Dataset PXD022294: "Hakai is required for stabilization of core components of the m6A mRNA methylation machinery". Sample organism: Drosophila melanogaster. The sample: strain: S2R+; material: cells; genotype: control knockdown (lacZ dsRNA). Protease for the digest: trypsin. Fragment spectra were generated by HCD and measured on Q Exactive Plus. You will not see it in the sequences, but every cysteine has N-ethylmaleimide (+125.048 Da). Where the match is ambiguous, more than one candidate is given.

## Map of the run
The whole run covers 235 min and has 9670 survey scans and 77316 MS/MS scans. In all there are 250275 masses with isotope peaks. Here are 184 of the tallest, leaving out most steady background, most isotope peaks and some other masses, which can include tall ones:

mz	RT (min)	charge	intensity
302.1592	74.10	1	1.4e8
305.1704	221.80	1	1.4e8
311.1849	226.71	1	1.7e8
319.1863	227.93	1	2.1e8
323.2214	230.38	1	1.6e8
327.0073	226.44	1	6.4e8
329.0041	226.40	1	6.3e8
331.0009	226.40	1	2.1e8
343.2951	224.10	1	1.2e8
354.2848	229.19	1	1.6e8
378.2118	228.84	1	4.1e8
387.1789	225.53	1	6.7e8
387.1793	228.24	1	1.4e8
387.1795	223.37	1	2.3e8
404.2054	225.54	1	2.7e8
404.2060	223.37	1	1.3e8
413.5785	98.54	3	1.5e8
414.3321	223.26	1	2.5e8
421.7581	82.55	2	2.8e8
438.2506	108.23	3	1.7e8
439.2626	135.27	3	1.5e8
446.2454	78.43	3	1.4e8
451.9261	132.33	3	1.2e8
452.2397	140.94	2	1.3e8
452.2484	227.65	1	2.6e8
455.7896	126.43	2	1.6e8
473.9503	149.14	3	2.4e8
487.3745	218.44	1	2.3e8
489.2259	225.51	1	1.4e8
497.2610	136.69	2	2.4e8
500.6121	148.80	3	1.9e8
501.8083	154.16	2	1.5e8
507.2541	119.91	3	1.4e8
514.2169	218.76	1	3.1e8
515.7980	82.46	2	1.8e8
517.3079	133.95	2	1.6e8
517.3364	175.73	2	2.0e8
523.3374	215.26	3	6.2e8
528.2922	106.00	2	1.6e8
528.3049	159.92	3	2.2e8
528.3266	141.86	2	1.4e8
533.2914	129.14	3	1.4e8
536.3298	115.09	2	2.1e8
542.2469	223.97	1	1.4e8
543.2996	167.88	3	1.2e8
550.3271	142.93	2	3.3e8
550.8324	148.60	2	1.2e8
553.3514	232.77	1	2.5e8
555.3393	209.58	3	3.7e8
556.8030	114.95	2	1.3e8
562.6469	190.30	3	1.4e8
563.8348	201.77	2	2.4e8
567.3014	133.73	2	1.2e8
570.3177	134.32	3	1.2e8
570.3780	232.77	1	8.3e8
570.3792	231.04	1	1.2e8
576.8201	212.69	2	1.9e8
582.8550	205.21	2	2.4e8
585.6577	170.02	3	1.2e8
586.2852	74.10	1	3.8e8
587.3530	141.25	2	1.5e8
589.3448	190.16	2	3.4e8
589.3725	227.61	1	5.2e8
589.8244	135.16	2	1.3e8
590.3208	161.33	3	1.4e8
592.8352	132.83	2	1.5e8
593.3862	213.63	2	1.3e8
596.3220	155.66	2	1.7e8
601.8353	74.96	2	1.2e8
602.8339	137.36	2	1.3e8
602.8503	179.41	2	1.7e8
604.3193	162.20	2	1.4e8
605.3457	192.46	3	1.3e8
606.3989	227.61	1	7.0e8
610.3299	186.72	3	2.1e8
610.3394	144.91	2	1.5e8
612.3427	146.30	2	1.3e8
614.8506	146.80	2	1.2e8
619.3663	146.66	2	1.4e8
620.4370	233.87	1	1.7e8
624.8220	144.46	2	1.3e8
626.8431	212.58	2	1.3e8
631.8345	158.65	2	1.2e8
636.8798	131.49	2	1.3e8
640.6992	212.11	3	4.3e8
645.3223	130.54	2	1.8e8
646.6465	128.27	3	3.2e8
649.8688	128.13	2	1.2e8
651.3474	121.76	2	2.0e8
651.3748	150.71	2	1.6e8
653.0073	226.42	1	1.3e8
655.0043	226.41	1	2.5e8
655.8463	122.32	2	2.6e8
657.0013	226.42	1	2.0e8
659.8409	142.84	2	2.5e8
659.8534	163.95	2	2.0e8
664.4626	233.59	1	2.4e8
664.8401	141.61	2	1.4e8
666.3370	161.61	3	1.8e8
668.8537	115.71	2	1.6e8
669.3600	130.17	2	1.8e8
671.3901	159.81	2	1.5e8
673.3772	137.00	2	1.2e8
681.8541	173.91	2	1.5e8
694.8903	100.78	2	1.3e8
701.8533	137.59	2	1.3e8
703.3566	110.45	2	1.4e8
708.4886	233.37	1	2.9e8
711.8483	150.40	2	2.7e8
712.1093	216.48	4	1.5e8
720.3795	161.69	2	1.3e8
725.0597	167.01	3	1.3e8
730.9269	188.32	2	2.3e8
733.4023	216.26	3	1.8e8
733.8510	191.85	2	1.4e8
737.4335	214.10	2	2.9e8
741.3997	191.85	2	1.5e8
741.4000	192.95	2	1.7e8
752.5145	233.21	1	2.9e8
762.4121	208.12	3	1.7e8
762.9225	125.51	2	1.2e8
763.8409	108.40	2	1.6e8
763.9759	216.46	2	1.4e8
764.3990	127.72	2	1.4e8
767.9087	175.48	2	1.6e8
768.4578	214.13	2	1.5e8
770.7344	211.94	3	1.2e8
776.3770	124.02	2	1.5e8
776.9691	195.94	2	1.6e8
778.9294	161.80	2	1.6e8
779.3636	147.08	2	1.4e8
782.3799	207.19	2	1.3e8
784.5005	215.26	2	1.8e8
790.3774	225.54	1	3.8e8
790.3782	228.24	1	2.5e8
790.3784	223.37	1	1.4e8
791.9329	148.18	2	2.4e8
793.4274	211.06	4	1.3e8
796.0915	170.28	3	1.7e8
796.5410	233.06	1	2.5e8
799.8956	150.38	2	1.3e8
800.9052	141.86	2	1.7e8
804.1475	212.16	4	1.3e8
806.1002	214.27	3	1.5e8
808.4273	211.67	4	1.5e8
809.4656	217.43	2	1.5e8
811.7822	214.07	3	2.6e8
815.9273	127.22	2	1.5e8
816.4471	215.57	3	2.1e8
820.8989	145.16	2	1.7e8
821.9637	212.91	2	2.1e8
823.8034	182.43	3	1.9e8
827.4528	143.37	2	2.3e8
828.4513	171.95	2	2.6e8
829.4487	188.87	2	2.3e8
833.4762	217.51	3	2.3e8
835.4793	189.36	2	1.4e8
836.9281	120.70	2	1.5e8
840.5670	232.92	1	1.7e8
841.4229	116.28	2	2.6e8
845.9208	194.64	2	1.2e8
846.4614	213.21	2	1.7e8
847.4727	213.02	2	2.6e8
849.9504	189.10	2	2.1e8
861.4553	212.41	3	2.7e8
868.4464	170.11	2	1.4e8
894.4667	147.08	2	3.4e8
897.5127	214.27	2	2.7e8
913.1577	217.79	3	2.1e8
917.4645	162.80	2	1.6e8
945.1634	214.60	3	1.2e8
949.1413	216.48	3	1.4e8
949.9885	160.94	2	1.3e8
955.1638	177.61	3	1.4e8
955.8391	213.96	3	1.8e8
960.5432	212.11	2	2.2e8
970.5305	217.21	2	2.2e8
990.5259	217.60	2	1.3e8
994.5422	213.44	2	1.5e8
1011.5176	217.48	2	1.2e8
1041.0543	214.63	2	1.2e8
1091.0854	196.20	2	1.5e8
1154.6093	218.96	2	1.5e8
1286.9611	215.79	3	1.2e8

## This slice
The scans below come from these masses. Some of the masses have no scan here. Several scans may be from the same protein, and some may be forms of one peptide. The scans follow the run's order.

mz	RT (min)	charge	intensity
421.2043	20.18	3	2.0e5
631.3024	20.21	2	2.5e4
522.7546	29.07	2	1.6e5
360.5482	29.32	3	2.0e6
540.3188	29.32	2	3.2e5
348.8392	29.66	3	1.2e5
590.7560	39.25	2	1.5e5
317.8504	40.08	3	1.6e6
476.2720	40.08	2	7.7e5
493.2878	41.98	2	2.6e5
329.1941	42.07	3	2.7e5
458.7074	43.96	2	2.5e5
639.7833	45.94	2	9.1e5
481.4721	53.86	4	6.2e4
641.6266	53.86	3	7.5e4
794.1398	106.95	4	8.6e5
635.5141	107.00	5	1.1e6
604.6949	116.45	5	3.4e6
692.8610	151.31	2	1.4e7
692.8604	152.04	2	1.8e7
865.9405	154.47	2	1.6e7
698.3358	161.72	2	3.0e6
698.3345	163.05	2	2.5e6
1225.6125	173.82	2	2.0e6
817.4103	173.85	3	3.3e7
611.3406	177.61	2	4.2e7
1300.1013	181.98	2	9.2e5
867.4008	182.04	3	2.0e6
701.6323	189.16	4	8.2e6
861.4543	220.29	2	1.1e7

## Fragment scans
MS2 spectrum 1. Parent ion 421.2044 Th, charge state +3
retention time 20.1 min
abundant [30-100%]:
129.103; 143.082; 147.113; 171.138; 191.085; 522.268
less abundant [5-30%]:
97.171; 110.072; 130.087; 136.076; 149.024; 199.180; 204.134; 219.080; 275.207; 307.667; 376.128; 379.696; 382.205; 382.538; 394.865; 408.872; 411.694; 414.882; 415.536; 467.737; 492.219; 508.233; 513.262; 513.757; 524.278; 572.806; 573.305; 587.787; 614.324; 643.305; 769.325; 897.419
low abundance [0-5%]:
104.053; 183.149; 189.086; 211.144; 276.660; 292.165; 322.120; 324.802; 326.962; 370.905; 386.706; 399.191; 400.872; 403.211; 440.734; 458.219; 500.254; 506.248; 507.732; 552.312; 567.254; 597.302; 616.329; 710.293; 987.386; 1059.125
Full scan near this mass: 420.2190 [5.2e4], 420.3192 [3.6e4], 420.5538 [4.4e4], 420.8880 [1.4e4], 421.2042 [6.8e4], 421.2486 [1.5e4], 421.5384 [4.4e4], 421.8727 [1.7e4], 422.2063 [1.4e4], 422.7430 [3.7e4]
Interpretation: SMYRGDNYKK
Match confidence: almost certain
Could also be: none found
Source protein: PDGF- and VEGF-receptor related, isoform J (Pvr, E1JHB7)
Annotation: y(1) 147.113, y(2) 275.207, y(4) 552.312, y(4)++ 276.660, y(7)++ 440.734, y(8)++ 522.268, y(9)++ 587.787, b(2) 219.080, b(6) 710.293, b(8) 987.386, y(1)-H2O 129.103, y(1)-NH3 130.087, y(8)-H2O++ 513.262, y(8)-NH3++ 513.757, a(2) 191.085, internal-YRGD 492.219, internal-MYRG 508.233, imm(M) 104.053, imm(Y) 136.076

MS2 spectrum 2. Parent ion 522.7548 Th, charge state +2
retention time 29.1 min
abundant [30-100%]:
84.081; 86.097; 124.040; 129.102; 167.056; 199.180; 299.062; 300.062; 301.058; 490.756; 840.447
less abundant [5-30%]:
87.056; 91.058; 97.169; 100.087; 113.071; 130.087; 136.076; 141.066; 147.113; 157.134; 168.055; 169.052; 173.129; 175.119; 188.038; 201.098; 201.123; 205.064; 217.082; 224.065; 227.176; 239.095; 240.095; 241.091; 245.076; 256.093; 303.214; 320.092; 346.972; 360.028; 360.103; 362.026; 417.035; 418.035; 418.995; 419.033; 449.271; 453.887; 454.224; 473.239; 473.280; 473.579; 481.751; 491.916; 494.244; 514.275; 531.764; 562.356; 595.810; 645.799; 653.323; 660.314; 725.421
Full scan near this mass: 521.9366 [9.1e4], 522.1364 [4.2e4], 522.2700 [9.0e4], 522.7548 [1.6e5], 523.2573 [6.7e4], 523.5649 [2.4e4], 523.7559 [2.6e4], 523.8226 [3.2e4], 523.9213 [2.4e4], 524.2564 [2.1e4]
Interpretation: GM(ox)DYLSSKK
Match confidence: almost certain
Could also be: none found
Source protein: PDGF- and VEGF-receptor related, isoform J (Pvr, E1JHB7)
Annotation: y(1) 147.113, y(4) 449.271, y(5) 562.356, y(6) 725.421, y(7) 840.447, y(8)++ 494.244, b(2) 205.064, b(3) 320.092, y(1)-H2O 129.102, y(1)-NH3 130.087, b(2)-CH4SO 141.066, b(3)-CH4SO 256.093, parent-CH4SO++ 490.756, imm(K-NH3) 84.081, imm(L/I) 86.097, imm(Y) 136.076

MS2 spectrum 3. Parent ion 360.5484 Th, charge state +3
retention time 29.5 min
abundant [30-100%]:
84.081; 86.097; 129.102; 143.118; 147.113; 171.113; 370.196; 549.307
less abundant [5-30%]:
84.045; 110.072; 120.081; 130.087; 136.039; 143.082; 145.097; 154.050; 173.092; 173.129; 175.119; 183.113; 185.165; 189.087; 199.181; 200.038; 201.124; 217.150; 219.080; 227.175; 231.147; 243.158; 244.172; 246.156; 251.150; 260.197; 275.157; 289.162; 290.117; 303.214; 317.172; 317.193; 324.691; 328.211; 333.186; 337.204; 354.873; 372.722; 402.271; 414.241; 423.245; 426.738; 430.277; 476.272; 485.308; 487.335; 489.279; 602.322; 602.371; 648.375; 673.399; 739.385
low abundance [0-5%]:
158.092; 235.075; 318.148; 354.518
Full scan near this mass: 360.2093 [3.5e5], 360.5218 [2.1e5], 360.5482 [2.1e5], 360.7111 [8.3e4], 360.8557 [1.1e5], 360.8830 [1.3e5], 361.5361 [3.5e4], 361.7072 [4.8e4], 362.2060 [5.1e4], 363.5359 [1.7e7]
Interpretation: KVLHGDLAAR
Match confidence: almost certain
Could also be: none found
Source protein: PDGF- and VEGF-receptor related, isoform J (Pvr, E1JHB7)
Annotation: y(1) 175.119, y(2) 246.156, y(3) 317.193, y(4) 430.277, y(6) 602.322, y(7) 739.385, y(7)++ 370.196, y(8)++ 426.738, y(9)++ 476.272, y(1)-NH3 158.092, b(4)-NH3++ 231.147, b(6)-NH3++ 317.172, parent-NH3+++ 354.873, imm(K-NH3) 84.081, imm(L/I) 86.097, imm(H) 110.072
Looks chimeric with: AVM(ox)AAIK, 2+, precursor 360.21. Ions: y(1) 147.113, b(2) 171.113, y(2) 260.197, b(3) 318.148, y(4) 402.271, y(5) 549.307, y(6) 648.375

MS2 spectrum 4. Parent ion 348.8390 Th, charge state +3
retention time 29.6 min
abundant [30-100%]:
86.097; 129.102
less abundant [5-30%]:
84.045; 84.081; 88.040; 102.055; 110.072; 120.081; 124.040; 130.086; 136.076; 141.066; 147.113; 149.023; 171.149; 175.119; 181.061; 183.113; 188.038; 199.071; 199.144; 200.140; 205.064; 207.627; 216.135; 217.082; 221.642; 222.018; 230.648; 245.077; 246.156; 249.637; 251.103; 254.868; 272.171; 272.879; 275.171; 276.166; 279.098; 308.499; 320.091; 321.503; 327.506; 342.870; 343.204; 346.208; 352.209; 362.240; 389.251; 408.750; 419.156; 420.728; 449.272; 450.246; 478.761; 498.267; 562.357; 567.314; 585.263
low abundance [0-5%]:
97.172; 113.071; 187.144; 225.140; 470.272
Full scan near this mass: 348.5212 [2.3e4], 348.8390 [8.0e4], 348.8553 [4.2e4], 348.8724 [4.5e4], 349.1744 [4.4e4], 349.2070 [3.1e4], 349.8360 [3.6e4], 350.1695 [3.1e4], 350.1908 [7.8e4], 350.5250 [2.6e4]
Same neutral mass as scan 2, at another charge. The peaks in common include scan 2's b(2), b(3), y(1), y(4) and y(5).
Interpretation: GM(ox)DYLSSKK
Match confidence: almost certain
Could also be: none found
Source protein: PDGF- and VEGF-receptor related, isoform J (Pvr, E1JHB7)
Annotation: y(1) 147.113, y(3) 362.240, y(4) 449.272, y(4)++ 225.140, y(5) 562.357, y(7)++ 420.728, b(2) 205.064, b(3) 320.091, y(1)-H2O 129.102, y(1)-NH3 130.086, y(4)-H2O++ 216.135, b(2)-CH4SO 141.066, b(4)-CH4SO 419.156, parent-CH4SO+++ 327.506, imm(K-NH3) 84.081, imm(L/I) 86.097, imm(D) 88.040, imm(Y) 136.076

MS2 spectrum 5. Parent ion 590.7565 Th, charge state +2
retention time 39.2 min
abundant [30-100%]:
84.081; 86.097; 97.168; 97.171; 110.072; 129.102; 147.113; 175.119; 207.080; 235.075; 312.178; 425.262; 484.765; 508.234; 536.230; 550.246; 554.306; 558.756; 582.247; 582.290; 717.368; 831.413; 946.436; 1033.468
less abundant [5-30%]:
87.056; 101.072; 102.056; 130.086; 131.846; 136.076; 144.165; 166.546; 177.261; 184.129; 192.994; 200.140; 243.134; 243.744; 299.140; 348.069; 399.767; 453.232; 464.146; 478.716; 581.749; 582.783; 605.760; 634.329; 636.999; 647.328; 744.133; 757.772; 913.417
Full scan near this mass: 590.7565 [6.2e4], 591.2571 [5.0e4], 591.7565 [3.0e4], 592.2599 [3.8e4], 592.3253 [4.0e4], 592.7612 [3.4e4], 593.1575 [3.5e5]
Interpretation: M(ox)SDNYELHR
Match confidence: almost certain
Could also be: none found
Source protein: PDGF- and VEGF-receptor related, isoform J (Pvr, E1JHB7)
Annotation: y(1) 175.119, y(2) 312.178, y(3) 425.262, y(4) 554.306, y(5) 717.368, y(6) 831.413, y(7) 946.436, y(8) 1033.468, b(2) 235.075, b(4) 464.146, y(8)-H2O++ 508.234, a(2) 207.080, parent-CH4SO++ 558.756, parent-H2O++ 581.749, parent-NH3++ 582.247, internal-EL 243.134, imm(L/I) 86.097, imm(N) 87.056, imm(E) 102.056, imm(H) 110.072, imm(Y) 136.076

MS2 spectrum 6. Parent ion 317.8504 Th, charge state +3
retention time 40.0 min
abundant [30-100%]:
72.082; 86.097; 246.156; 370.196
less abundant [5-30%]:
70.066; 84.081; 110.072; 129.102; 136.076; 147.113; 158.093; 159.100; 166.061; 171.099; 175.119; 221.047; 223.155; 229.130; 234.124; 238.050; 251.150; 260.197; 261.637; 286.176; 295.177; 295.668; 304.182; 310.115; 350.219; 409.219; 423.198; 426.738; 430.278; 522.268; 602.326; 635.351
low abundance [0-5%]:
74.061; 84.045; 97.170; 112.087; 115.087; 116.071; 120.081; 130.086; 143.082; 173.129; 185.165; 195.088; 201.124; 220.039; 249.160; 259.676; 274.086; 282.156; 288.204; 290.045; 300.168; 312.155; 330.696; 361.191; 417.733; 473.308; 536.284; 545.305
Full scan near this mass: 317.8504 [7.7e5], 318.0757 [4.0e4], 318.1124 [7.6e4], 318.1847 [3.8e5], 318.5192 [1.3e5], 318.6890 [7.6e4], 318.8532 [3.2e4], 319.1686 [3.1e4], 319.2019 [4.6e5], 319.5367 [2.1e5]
Against scan 3, the neutral mass is about 128.09 Da lighter. Shared peaks include scan 3's y(1), y(2), y(4), y(6), y(7)++ and y(8)++.
Interpretation: VLHGDLAAR
Match confidence: almost certain
Could also be: none found
Source protein: PDGF- and VEGF-receptor related, isoform J (Pvr, E1JHB7)
Annotation: y(1) 175.119, y(2) 246.156, y(3)++ 159.100, y(4) 430.278, y(5) 545.305, y(6) 602.326, y(7)++ 370.196, y(8)++ 426.738, b(3) 350.219, b(5) 522.268, b(5)++ 261.637, b(6) 635.351, y(1)-NH3 158.093, y(2)-NH3 229.130, y(3)-NH3 300.168, y(7)-H2O++ 361.191, y(8)-H2O++ 417.733, a(2) 185.165, internal-AA-CO 115.087, internal-AA 143.082, internal-HG 195.088, internal-LH-CO 223.155, internal-LH 251.150, internal-HGD 310.115, internal-LHGD 423.198, imm(V) 72.082, imm(L/I) 86.097, imm(H) 110.072, imm(R-NH3) 112.087

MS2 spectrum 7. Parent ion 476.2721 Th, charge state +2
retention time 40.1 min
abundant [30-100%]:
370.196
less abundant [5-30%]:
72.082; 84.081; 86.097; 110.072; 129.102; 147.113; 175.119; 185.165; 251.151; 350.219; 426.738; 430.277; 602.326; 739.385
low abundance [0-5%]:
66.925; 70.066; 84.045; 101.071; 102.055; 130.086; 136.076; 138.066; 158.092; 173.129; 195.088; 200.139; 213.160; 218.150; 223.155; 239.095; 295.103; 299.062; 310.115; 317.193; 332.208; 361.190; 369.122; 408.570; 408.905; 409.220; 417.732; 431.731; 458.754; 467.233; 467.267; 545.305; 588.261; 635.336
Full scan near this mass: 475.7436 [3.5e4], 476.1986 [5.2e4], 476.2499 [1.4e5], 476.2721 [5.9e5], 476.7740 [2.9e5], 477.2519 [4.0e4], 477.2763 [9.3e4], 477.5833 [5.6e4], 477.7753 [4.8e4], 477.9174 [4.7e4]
Same neutral mass as scan 6, in a different charge state and at about the same time. Recurring here: that scan's b(3), y(1), y(4), y(5), y(6), y(7)++ and y(8)++.
Interpretation: VLHGDLAAR
Match confidence: almost certain
Could also be: none found
Source protein: PDGF- and VEGF-receptor related, isoform J (Pvr, E1JHB7)
Annotation: y(1) 175.119, y(3) 317.193, y(4) 430.277, y(5) 545.305, y(6) 602.326, y(7) 739.385, y(7)++ 370.196, y(8)++ 426.738, b(2) 213.160, b(3) 350.219, y(1)-NH3 158.092, y(7)-H2O++ 361.190, y(8)-H2O++ 417.732, b(3)-H2O 332.208, a(2) 185.165, parent-H2O++ 467.267, internal-HG 195.088, internal-LH-CO 223.155, internal-LH 251.151, internal-HGD 310.115, imm(V) 72.082, imm(L/I) 86.097, imm(H) 110.072

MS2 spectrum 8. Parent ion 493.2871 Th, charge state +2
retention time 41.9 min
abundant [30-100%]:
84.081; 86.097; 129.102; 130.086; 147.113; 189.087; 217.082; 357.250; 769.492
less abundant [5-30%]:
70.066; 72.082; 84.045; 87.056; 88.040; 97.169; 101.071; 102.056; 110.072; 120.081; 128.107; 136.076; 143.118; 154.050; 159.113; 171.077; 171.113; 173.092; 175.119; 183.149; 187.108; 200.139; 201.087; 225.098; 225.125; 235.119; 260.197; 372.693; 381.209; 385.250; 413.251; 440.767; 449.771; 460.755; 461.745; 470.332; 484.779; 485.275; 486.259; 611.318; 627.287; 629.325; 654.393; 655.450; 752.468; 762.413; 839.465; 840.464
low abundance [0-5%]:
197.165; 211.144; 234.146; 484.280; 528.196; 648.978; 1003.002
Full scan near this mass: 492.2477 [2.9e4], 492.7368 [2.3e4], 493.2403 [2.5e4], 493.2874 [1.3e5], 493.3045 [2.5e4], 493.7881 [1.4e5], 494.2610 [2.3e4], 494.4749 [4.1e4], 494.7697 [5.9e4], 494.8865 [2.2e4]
Interpretation: SENGKLPIK
Match confidence: almost certain
Could also be: none found
Source protein: PDGF- and VEGF-receptor related, isoform J (Pvr, E1JHB7)
Annotation: y(1) 147.113, y(2) 260.197, y(3) 357.250, y(4) 470.332, y(6) 655.450, y(7) 769.492, y(7)++ 385.250, y(8)++ 449.771, b(2) 217.082, b(6) 629.325, b(8) 839.465, y(1)-H2O 129.102, y(1)-NH3 130.086, y(7)-NH3 752.468, y(8)-H2O++ 440.767, b(6)-H2O 611.318, a(2) 189.087, parent-H2O++ 484.280, parent-NH3++ 484.779, internal-LP-CO 183.149, internal-LP 211.144, internal-NGKL 413.251, imm(P) 70.066, imm(E-H2O) 84.045, imm(K-NH3) 84.081, imm(L/I) 86.097, imm(N) 87.056, imm(E) 102.056

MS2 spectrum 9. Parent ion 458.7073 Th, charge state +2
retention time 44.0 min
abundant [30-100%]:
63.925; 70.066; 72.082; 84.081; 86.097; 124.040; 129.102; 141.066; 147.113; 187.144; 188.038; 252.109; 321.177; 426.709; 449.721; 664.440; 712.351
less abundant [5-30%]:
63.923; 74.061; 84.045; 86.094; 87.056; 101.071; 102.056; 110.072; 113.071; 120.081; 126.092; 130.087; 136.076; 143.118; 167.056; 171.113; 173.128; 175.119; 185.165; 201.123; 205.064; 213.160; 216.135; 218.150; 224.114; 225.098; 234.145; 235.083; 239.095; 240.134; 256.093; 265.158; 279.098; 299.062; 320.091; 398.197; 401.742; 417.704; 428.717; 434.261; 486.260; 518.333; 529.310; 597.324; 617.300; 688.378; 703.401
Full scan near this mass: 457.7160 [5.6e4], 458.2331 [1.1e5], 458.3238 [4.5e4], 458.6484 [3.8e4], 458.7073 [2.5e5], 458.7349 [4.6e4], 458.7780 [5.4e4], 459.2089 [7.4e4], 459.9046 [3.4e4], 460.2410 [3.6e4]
Relative to scan 2, this peptide measures about 128.10 Da lighter. Shared peaks include scan 2's b(2), b(3) and y(1). Moved by the same mass: that scan's y(4) to 321.177 (y(3) here), y(5) to 434.261 (y(4) here), y(6) to 597.324 (y(5) here), y(7) to 712.351 (y(6) here).
Interpretation: GM(ox)DYLSSK
Match confidence: almost certain
Could also be: none found
Source protein: PDGF- and VEGF-receptor related, isoform J (Pvr, E1JHB7)
Annotation: y(1) 147.113, y(2) 234.145, y(3) 321.177, y(4) 434.261, y(5) 597.324, y(6) 712.351, b(2) 205.064, b(3) 320.091, y(1)-H2O 129.102, y(1)-NH3 130.087, y(2)-H2O 216.135, b(2)-CH4SO 141.066, b(3)-CH4SO 256.093, parent-CH4SO++ 426.709, imm(K-NH3) 84.081, imm(L/I) 86.097, imm(Y) 136.076

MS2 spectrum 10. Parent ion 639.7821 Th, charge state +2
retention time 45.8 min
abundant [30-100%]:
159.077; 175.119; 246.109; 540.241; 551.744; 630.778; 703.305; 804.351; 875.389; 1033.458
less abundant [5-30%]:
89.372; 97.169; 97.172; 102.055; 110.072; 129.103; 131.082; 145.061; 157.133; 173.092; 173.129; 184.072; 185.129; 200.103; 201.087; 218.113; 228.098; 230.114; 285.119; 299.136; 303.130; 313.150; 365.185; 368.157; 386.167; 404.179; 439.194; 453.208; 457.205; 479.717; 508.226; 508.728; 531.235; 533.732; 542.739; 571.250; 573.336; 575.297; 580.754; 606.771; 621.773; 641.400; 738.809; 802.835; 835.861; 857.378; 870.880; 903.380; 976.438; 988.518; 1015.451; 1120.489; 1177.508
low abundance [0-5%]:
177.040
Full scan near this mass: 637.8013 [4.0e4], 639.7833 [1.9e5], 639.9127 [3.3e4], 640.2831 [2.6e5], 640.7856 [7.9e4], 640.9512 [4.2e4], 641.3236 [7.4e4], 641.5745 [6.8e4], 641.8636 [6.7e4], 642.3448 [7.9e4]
Interpretation: TGSGTATYSYDR
Match confidence: almost certain
Could also be: none found
Source protein: PDGF- and VEGF-receptor related, isoform J (Pvr, E1JHB7)
Annotation: y(1) 175.119, y(3) 453.208, y(4) 540.241, y(5) 703.305, y(6) 804.351, y(7) 875.389, y(8) 976.438, y(9) 1033.458, y(10) 1120.489, y(11) 1177.508, b(2) 159.077, b(3) 246.109, b(4) 303.130, b(5) 404.179, y(7)-H2O 857.378, y(8)-H2O++ 479.717, y(9)-H2O 1015.451, y(9)-H2O++ 508.226, y(10)-H2O++ 551.744, b(3)-H2O 228.098, b(4)-H2O 285.119, b(5)-H2O 386.167, b(6)-H2O 457.205, a(2) 131.082, a(3) 218.113, parent-H2O++ 630.778, internal-GS 145.061, internal-TA 173.092, internal-GTA 230.114

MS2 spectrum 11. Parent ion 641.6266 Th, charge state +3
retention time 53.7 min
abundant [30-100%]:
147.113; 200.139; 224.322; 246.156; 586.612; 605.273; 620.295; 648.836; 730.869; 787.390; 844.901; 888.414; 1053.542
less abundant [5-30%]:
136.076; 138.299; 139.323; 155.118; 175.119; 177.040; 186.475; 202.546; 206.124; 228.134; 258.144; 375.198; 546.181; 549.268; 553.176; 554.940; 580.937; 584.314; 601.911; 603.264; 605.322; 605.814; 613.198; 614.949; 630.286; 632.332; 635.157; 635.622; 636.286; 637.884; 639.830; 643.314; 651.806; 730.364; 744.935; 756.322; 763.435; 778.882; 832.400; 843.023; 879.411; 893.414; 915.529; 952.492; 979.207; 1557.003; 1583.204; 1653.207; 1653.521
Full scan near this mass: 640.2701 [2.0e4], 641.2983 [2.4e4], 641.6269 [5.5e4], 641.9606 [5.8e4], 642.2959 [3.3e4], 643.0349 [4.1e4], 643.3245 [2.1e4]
Interpretation: M(ox)SDNYELHRDTNGGGLK
Match confidence: highly likely
Could also be: none found
Source protein: PDGF- and VEGF-receptor related, isoform J (Pvr, E1JHB7)
Annotation: y(1) 147.113, y(11)++ 584.314, y(12)++ 648.836, y(13)++ 730.364, y(14)++ 787.390, y(15)++ 844.901, y(16)++ 888.414, y(12)-H2O++ 639.830, y(14)-NH3++ 778.882, y(16)-H2O++ 879.411, parent-CH4SO+++ 620.295, parent-H2O+++ 635.622, internal-GGL 228.134, imm(Y) 136.076, y(13)++ isotope 730.869

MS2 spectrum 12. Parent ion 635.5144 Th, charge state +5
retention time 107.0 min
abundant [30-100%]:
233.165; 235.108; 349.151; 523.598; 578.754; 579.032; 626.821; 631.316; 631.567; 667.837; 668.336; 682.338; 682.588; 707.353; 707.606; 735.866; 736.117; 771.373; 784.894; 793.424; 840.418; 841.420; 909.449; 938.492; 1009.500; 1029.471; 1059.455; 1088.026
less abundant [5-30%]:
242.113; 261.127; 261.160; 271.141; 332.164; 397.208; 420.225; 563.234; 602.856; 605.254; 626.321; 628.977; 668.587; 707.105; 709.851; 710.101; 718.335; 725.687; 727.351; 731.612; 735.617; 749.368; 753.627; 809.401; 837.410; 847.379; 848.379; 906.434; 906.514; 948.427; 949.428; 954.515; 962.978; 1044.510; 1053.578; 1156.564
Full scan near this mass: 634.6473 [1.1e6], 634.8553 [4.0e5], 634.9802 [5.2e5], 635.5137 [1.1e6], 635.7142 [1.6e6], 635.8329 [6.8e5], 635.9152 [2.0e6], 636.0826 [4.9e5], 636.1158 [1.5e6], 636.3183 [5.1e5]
Interpretation: YANVGFPIHSYINEPHNNNTQPPTHRR
Match confidence: highly likely
Could also be: none found
Source protein: PDGF- and VEGF-receptor related, isoform J (Pvr, E1JHB7)
Annotation: y(11)++ 667.837, y(13)++ 784.894, y(13)+++ 523.598, y(15)++ 906.434, y(16)++ 962.978, y(17)++ 1044.510, y(18)++ 1088.026, y(18)+++ 725.687, y(19)++ 1156.564, y(19)+++ 771.373, y(21)+++ 841.420, y(23)+++ 909.449, b(2) 235.108, b(3) 349.151, b(7) 749.368, y(14)-H2O++ 840.418, internal-NVG 271.141, y(11)++ isotope 668.336
Looks chimeric with: RIEQSPELTELDDEAR, 3+, precursor 634.31. Ions: y(5) 605.254, y(6) 718.335, y(7) 847.379, y(8) 948.427

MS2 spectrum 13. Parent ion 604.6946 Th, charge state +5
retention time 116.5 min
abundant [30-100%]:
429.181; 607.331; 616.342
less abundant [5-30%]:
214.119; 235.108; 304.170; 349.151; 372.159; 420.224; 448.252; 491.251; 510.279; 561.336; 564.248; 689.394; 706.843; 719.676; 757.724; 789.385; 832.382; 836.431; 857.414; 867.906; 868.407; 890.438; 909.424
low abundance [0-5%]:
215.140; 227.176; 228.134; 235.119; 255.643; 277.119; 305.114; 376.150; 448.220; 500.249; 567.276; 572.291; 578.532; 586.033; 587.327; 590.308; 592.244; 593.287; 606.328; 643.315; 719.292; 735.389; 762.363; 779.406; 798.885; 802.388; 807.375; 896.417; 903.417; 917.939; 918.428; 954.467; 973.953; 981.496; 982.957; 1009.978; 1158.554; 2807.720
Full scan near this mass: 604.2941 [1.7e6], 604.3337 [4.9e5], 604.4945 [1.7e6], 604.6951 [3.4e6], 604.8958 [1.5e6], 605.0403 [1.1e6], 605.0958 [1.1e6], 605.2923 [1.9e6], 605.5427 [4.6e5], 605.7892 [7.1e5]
Interpretation: YANVGFPIHSYINEPHNNNTQPPTHR isolated at M+2
Match confidence: highly likely
Could also be: none found
Source protein: PDGF- and VEGF-receptor related, isoform J (Pvr, E1JHB7)
Annotation: y(4) 510.279, y(4)++ 255.643, y(5) 607.331, y(5)++ 304.170, y(6) 735.389, y(7) 836.431, y(12)++ 706.843, y(17)++ 1009.978, y(20)+++ 789.385, y(22)+++ 857.414, y(23)+++ 890.438, b(2) 235.108, b(3) 349.151, b(4) 448.220, y(5)-NH3 590.308, y(13)-H2O++ 762.363, b(9)-H2O 981.496, b(9)-H2O++ 491.251, a(4) 420.224

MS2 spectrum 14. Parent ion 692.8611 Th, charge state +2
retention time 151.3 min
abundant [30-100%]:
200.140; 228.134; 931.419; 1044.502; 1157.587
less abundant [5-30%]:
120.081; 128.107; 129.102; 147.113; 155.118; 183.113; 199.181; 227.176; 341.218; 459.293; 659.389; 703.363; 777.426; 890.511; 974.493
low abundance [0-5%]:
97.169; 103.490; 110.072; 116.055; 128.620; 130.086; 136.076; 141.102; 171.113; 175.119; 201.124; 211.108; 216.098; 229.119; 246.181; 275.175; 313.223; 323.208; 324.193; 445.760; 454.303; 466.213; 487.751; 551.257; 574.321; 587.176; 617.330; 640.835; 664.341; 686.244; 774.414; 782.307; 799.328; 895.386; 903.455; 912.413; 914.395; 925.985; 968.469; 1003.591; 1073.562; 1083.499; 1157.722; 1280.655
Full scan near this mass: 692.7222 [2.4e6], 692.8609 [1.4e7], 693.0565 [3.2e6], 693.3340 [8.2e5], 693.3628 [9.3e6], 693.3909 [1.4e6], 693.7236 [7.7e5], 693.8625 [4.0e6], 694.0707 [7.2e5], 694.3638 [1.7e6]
Interpretation: NILLCEDNVVK
Match confidence: almost certain
Could also be: none found
Source protein: PDGF- and VEGF-receptor related, isoform J (Pvr, E1JHB7)
Annotation: y(1) 147.113, y(2) 246.181, y(4) 459.293, y(5) 574.321, y(6) 703.363, y(7) 931.419, y(7)++ 466.213, y(8) 1044.502, y(9) 1157.587, b(2) 228.134, b(3) 341.218, b(4) 454.303, y(1)-H2O 129.102, y(1)-NH3 130.086, y(7)-NH3 914.395, b(2)-NH3 211.108, b(3)-H2O 323.208, b(3)-NH3 324.193, a(2) 200.140, a(3) 313.223, internal-IL-CO 199.181, internal-IL 227.176, internal-CEDN 587.176

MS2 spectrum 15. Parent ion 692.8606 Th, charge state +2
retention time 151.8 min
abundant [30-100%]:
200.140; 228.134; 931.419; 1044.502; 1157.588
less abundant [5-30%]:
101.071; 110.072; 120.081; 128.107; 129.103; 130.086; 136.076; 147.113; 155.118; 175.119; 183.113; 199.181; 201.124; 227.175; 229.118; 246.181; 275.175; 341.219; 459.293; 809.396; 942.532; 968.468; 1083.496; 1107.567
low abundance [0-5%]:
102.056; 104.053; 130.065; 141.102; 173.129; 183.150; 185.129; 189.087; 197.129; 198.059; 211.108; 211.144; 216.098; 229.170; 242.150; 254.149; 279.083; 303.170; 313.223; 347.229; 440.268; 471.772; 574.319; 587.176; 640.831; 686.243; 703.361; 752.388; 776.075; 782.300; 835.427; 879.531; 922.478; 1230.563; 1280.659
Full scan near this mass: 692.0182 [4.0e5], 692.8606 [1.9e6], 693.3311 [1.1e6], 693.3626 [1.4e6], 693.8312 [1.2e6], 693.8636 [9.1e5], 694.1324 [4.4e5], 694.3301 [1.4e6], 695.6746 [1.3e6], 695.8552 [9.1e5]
Same precursor as scan 14 and at about the same time. Recurring here: that scan's y(1), y(2), y(4), y(5), y(6), y(7), y(8) and y(9).
Interpretation: NILLCEDNVVK
Match confidence: almost certain
Could also be: none found
Source protein: PDGF- and VEGF-receptor related, isoform J (Pvr, E1JHB7)
Annotation: y(1) 147.113, y(2) 246.181, y(4) 459.293, y(5) 574.319, y(6) 703.361, y(7) 931.419, y(8) 1044.502, y(9) 1157.588, b(2) 228.134, b(3) 341.219, y(1)-H2O 129.103, y(1)-NH3 130.086, b(2)-NH3 211.108, a(2) 200.140, a(3) 313.223, internal-IL-CO 199.181, internal-IL 227.175, internal-CEDN 587.176, imm(E) 102.056

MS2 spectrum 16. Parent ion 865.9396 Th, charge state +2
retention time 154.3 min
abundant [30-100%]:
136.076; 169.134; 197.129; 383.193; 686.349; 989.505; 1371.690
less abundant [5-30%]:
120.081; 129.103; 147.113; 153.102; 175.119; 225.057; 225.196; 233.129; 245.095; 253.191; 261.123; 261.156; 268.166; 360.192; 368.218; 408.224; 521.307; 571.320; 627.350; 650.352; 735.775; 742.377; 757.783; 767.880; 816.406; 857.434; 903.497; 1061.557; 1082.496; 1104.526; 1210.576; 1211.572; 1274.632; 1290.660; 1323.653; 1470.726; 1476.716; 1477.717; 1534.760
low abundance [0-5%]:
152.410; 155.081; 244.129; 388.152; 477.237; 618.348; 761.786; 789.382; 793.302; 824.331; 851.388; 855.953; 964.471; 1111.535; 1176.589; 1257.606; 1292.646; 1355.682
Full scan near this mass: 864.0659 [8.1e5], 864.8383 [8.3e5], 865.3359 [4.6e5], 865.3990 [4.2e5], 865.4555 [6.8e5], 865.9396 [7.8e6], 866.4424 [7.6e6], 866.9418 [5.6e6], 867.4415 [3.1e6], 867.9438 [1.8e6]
Interpretation: VPYPGIDPNQELFNK
Match confidence: almost certain
Could also be: none found
Source protein: PDGF- and VEGF-receptor related, isoform J (Pvr, E1JHB7)
Annotation: y(1) 147.113, y(2) 261.156, y(3) 408.224, y(4) 521.307, y(5) 650.352, y(8) 989.505, y(9) 1104.526, y(11) 1274.632, y(12) 1371.690, y(12)++ 686.349, y(13) 1534.760, y(13)++ 767.880, y(14)++ 816.406, b(2) 197.129, b(3) 360.192, b(6) 627.350, b(7) 742.377, b(11) 1210.576, b(12) 1323.653, b(13) 1470.726, y(1)-H2O 129.103, y(2)-NH3 244.129, y(11)-NH3 1257.606, a(2) 169.134, parent-NH3++ 857.434, internal-PG 155.081, internal-PY-CO 233.129, internal-PY 261.123, internal-PGI 268.166, internal-PGID 383.193, imm(F) 120.081, imm(Y) 136.076, b(11) isotope 1211.572

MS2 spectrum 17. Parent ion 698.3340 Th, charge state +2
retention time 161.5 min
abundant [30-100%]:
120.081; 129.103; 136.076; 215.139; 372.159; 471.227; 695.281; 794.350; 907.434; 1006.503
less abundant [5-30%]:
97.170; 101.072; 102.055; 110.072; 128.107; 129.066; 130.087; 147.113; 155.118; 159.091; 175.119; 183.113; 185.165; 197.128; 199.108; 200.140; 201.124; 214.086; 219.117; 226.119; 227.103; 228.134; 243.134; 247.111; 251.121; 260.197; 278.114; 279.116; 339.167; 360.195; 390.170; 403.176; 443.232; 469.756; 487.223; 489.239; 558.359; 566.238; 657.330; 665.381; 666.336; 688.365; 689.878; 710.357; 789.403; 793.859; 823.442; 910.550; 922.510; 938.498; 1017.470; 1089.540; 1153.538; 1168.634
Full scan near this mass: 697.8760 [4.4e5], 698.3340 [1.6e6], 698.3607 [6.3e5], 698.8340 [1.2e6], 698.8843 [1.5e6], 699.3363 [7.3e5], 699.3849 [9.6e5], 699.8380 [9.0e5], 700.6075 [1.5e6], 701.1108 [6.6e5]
Interpretation: ELM(ox)VIVEYCR
Match confidence: almost certain
Could also be: none found
Source protein: PDGF- and VEGF-receptor related, isoform J (Pvr, E1JHB7)
Annotation: y(1) 175.119, y(2) 403.176, y(3) 566.238, y(4) 695.281, y(5) 794.350, y(6) 907.434, y(7) 1006.503, y(8) 1153.538, b(2) 243.134, b(3) 390.170, b(4) 489.239, y(8)-CH4SO 1089.540, b(3)-H2O 372.159, b(4)-H2O 471.227, a(1) 102.055, a(2) 215.139, parent-CH4SO++ 666.336, internal-M(ox)V-CO 219.117, internal-M(ox)V 247.111, internal-LM(ox)V 360.195, imm(Y) 136.076

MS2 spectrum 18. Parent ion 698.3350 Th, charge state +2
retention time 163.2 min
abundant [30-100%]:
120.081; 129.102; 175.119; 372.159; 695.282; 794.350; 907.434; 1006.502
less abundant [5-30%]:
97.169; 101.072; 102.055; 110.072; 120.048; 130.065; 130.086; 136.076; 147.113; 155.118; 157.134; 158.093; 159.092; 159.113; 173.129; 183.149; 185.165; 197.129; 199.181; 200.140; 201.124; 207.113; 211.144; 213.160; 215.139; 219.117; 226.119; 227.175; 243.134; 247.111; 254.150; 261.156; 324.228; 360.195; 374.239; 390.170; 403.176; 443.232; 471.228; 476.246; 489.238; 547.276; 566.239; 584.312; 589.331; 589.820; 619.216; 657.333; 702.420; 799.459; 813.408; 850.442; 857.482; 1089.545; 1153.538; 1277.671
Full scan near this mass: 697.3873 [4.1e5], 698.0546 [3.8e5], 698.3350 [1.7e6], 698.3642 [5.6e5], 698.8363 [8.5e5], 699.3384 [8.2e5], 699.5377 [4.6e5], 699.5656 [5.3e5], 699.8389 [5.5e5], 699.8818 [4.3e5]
The same precursor as scan 17, but 2 min later. Shared peaks include scan 17's y(1), y(2), y(3), y(4), y(5), y(6), y(7) and y(8).
Interpretation: ELM(ox)VIVEYCR
Match confidence: almost certain
Could also be: none found
Source protein: PDGF- and VEGF-receptor related, isoform J (Pvr, E1JHB7)
Annotation: y(1) 175.119, y(2) 403.176, y(3) 566.239, y(4) 695.282, y(5) 794.350, y(6) 907.434, y(7) 1006.502, y(8) 1153.538, b(2) 243.134, b(3) 390.170, b(4) 489.238, y(1)-NH3 158.093, y(8)-CH4SO 1089.545, b(3)-H2O 372.159, b(4)-H2O 471.228, b(5)-H2O 584.312, a(1) 102.055, a(2) 215.139, internal-VI-CO 185.165, internal-VI 213.160, internal-M(ox)V-CO 219.117, internal-M(ox)V 247.111, internal-LM(ox)V 360.195, imm(Y) 136.076

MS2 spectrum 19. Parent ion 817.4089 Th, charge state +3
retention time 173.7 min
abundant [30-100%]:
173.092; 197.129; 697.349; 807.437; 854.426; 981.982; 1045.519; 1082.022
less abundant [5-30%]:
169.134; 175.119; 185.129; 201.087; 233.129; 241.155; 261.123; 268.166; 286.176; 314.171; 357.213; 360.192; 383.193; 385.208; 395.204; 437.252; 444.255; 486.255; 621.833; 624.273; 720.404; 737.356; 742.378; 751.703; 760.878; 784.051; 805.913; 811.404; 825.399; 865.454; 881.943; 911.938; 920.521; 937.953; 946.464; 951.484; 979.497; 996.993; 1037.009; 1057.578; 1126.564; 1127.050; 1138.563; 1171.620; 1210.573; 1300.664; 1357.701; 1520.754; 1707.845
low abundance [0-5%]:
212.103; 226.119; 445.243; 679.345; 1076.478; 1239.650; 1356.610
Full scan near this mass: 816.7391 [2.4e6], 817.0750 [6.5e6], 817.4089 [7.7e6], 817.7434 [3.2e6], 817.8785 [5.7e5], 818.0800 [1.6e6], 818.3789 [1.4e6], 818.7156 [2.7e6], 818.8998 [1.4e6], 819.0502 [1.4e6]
Interpretation: VPYPGIDPNQELFNKLNDGYR isolated at M+1
Match confidence: almost certain
Could also be: none found
Source protein: PDGF- and VEGF-receptor related, isoform J (Pvr, E1JHB7)
Annotation: y(1) 175.119, y(3) 395.204, y(5) 624.273, y(6) 737.356, y(7) 865.454, y(8) 979.497, y(9) 1126.564, y(10) 1239.650, y(14) 1707.845, y(14)++ 854.426, y(15)++ 911.938, y(17)++ 996.993, y(18)++ 1045.519, y(18)+++ 697.349, y(19)++ 1127.050, y(19)+++ 751.703, y(20)+++ 784.051, b(2) 197.129, b(3) 360.192, b(7) 742.378, b(11) 1210.573, y(18)-NH3++ 1037.009, a(2) 169.134, parent-NH3+++ 811.404, internal-PN 212.103, internal-PY-CO 233.129, internal-PY 261.123, internal-PGI 268.166, internal-PGID 383.193

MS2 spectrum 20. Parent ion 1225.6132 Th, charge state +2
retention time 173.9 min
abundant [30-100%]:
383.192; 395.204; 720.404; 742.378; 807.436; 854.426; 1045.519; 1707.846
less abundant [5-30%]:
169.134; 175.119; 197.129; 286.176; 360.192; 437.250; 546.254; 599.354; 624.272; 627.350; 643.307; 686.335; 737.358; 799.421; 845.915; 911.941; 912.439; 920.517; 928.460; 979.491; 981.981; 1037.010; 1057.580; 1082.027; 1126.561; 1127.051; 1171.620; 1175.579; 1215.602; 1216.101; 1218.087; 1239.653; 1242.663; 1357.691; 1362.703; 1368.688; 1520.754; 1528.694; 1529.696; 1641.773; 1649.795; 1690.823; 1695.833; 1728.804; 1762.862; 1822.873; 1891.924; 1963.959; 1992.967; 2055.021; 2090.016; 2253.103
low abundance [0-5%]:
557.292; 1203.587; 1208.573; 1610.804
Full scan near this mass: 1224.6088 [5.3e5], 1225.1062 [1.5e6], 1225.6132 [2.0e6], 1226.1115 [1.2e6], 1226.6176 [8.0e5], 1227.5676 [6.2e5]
Interpretation: VPYPGIDPNQELFNKLNDGYR isolated at M+1
Match confidence: almost certain
Could also be: none found
Source protein: PDGF- and VEGF-receptor related, isoform J (Pvr, E1JHB7)
Annotation: y(1) 175.119, y(3) 395.204, y(5) 624.272, y(6) 737.358, y(8) 979.491, y(9) 1126.561, y(10) 1239.653, y(11) 1368.688, y(13) 1610.804, y(14) 1707.846, y(14)++ 854.426, y(15) 1822.873, y(15)++ 911.941, y(17) 1992.967, y(18) 2090.016, y(18)++ 1045.519, y(19) 2253.103, y(19)++ 1127.051, y(20)++ 1175.579, b(2) 197.129, b(3) 360.192, b(6) 627.350, b(7) 742.378, b(18) 2055.021, y(14)-NH3 1690.823, y(14)-NH3++ 845.915, y(18)-NH3++ 1037.010, b(15)-NH3 1695.833, a(2) 169.134, a(6) 599.354, parent-H2O++ 1216.101, internal-PGID 383.192, internal-PYPGID 643.307, y(15)++ isotope 912.439

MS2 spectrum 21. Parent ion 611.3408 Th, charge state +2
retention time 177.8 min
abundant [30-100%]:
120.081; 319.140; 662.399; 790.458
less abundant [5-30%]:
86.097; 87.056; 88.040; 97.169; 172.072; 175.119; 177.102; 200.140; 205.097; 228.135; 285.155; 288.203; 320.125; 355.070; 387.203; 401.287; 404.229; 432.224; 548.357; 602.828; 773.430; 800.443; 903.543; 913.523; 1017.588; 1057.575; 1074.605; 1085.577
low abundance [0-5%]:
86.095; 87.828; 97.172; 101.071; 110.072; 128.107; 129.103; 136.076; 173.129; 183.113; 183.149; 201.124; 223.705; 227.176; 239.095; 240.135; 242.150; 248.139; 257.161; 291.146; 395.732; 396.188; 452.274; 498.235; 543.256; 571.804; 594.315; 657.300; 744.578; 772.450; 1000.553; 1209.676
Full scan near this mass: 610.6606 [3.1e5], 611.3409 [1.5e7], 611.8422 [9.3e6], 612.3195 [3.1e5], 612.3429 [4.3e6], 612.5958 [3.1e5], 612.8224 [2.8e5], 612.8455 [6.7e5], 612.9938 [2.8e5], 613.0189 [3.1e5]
Interpretation: FGNIQNFLLR
Match confidence: almost certain
Could also be: none found
Source protein: PDGF- and VEGF-receptor related, isoform J (Pvr, E1JHB7)
Annotation: y(1) 175.119, y(2) 288.203, y(3) 401.287, y(4) 548.357, y(5) 662.399, y(6) 790.458, y(6)++ 395.732, y(7) 903.543, y(7)++ 452.274, y(8) 1017.588, y(9) 1074.605, b(2) 205.097, b(3) 319.140, b(4) 432.224, y(6)-NH3 773.430, y(8)-NH3 1000.553, y(9)-NH3 1057.575, b(5)-NH3 543.256, b(6)-NH3 657.300, a(2) 177.102, a(3) 291.146, a(4) 404.229, parent-NH3++ 602.828, internal-GN 172.072, internal-NI-CO 200.140, internal-LL 227.176, internal-NI 228.135, internal-IQ 242.150, internal-GNI 285.155, imm(L/I) 86.097, imm(N) 87.056, imm(Q) 101.071, imm(F) 120.081

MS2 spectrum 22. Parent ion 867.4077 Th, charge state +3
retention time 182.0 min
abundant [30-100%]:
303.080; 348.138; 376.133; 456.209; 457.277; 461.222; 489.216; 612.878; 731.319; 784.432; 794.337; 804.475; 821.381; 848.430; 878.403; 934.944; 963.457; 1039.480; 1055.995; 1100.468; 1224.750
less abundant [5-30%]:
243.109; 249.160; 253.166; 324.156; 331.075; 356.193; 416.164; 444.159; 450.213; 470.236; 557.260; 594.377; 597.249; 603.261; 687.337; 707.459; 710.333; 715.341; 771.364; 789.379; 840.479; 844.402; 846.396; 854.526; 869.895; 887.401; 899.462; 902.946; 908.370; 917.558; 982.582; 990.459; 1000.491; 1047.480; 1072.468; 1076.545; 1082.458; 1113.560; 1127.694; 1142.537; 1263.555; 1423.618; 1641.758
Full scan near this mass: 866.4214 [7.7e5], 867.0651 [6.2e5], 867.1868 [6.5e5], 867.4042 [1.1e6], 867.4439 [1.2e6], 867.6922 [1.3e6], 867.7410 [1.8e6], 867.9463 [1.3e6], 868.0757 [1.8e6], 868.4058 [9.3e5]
Interpretation: CFINQINPDTDHIDPSIM(ox)TQR isolated at M+1
Match confidence: highly likely
Could also be: none found
Source protein: PDGF- and VEGF-receptor related, isoform J (Pvr, E1JHB7)
Annotation: y(7) 848.430, y(8) 963.457, y(9) 1076.545, y(12)++ 715.341, y(14) 1641.758, y(14)++ 821.381, y(15)++ 878.403, y(16)++ 934.944, y(18)++ 1055.995, b(2) 376.133, b(3) 489.216, b(4) 603.261, b(5) 731.319, b(6) 844.402, y(7)-CH4SO 784.432, y(8)-CH4SO 899.462, y(14)-CH4SO++ 789.379, y(15)-NH3++ 869.895, y(16)-CH4SO++ 902.946, y(17)-NH3++ 990.459, y(18)-NH3++ 1047.480, a(2) 348.138, a(3) 461.222, internal-NQ 243.109, internal-INQ 356.193, internal-NQIN 470.236

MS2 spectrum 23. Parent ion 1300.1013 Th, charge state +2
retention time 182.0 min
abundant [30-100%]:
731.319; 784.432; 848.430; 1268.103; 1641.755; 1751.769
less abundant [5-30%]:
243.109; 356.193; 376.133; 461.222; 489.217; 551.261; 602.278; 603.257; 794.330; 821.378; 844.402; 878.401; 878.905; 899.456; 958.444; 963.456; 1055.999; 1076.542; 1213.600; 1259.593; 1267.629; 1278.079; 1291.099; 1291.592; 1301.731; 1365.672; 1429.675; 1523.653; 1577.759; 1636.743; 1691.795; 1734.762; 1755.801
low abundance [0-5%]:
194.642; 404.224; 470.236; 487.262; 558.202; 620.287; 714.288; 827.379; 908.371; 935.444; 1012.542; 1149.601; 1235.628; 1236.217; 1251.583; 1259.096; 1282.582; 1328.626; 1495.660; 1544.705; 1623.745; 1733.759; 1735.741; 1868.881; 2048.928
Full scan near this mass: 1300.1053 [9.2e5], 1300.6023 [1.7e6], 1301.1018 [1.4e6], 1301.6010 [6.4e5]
Interpretation: CFINQINPDTDHIDPSIM(ox)TQR
Match confidence: almost certain
Could also be: none found
Source protein: PDGF- and VEGF-receptor related, isoform J (Pvr, E1JHB7)
Annotation: y(3) 404.224, y(4) 551.261, y(7) 848.430, y(8) 963.456, y(9) 1076.542, y(10) 1213.600, y(11) 1328.626, y(12) 1429.675, y(13) 1544.705, y(14) 1641.755, y(14)++ 821.378, y(15) 1755.801, y(15)++ 878.401, y(16) 1868.881, y(18)++ 1055.999, b(2) 376.133, b(3) 489.217, b(4) 603.257, b(5) 731.319, b(6) 844.402, b(7) 958.444, b(12) 1523.653, b(13) 1636.743, b(14) 1751.769, b(17) 2048.928, y(4)-CH4SO 487.262, y(7)-CH4SO 784.432, y(8)-CH4SO 899.456, y(9)-CH4SO 1012.542, y(10)-CH4SO 1149.601, y(12)-CH4SO 1365.672, y(14)-CH4SO 1577.759, y(14)-H2O 1623.745, y(15)-CH4SO 1691.795, b(5)-NH3 714.288, b(6)-NH3 827.379, b(14)-H2O 1733.759, a(3) 461.222, a(12) 1495.660, parent-CH4SO++ 1268.103, parent-H2O++ 1291.099, parent-NH3++ 1291.592, internal-NQ 243.109, internal-INQ 356.193, internal-NQIN 470.236, y(15)++ isotope 878.905, b(14)-H2O isotope 1734.762

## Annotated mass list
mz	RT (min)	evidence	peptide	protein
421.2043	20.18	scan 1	SMYRGDNYKK	Pvr
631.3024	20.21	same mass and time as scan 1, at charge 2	SMYRGDNYKK	Pvr
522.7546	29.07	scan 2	GM(ox)DYLSSKK	Pvr
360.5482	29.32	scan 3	KVLHGDLAAR	Pvr
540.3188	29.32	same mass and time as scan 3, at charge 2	KVLHGDLAAR	Pvr
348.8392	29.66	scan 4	GM(ox)DYLSSKK	Pvr
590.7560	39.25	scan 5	M(ox)SDNYELHR	Pvr
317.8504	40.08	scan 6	VLHGDLAAR	Pvr
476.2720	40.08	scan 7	VLHGDLAAR	Pvr
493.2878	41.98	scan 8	SENGKLPIK	Pvr
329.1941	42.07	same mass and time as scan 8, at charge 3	SENGKLPIK	Pvr
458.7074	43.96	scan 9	GM(ox)DYLSSK	Pvr
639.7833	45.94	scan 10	TGSGTATYSYDR	Pvr
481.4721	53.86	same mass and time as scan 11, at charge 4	M(ox)SDNYELHRDTNGGGLK	Pvr
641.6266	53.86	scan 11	M(ox)SDNYELHRDTNGGGLK	Pvr
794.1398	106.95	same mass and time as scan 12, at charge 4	YANVGFPIHSYINEPHNNNTQPPTHRR	Pvr
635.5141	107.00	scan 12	YANVGFPIHSYINEPHNNNTQPPTHRR	Pvr
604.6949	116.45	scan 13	YANVGFPIHSYINEPHNNNTQPPTHR isolated at M+2	Pvr
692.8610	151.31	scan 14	NILLCEDNVVK	Pvr
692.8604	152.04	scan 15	NILLCEDNVVK	Pvr
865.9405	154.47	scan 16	VPYPGIDPNQELFNK	Pvr
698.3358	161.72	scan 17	ELM(ox)VIVEYCR	Pvr
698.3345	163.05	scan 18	ELM(ox)VIVEYCR	Pvr
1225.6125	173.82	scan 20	VPYPGIDPNQELFNKLNDGYR isolated at M+1	Pvr
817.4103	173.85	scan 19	VPYPGIDPNQELFNKLNDGYR isolated at M+1	Pvr
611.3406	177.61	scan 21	FGNIQNFLLR	Pvr
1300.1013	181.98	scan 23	CFINQINPDTDHIDPSIM(ox)TQR	Pvr
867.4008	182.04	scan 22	CFINQINPDTDHIDPSIM(ox)TQR isolated at M+1	Pvr
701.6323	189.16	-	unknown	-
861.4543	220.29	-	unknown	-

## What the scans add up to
- Scans 1, 2, 3, 4, 5, 6, 7, 8, 9, 10, 11, 12, 13, 14, 15, 16, 17, 18, 19, 20, 21, 22 and 23: 17 peptides of PDGF- and VEGF-receptor related, isoform J (Pvr, E1JHB7). These scans cover residues 1014-1033, 1037-1101, 1116-1127, 1184-1212, 1221-1239 and 1273-1293 of its 1577 residues.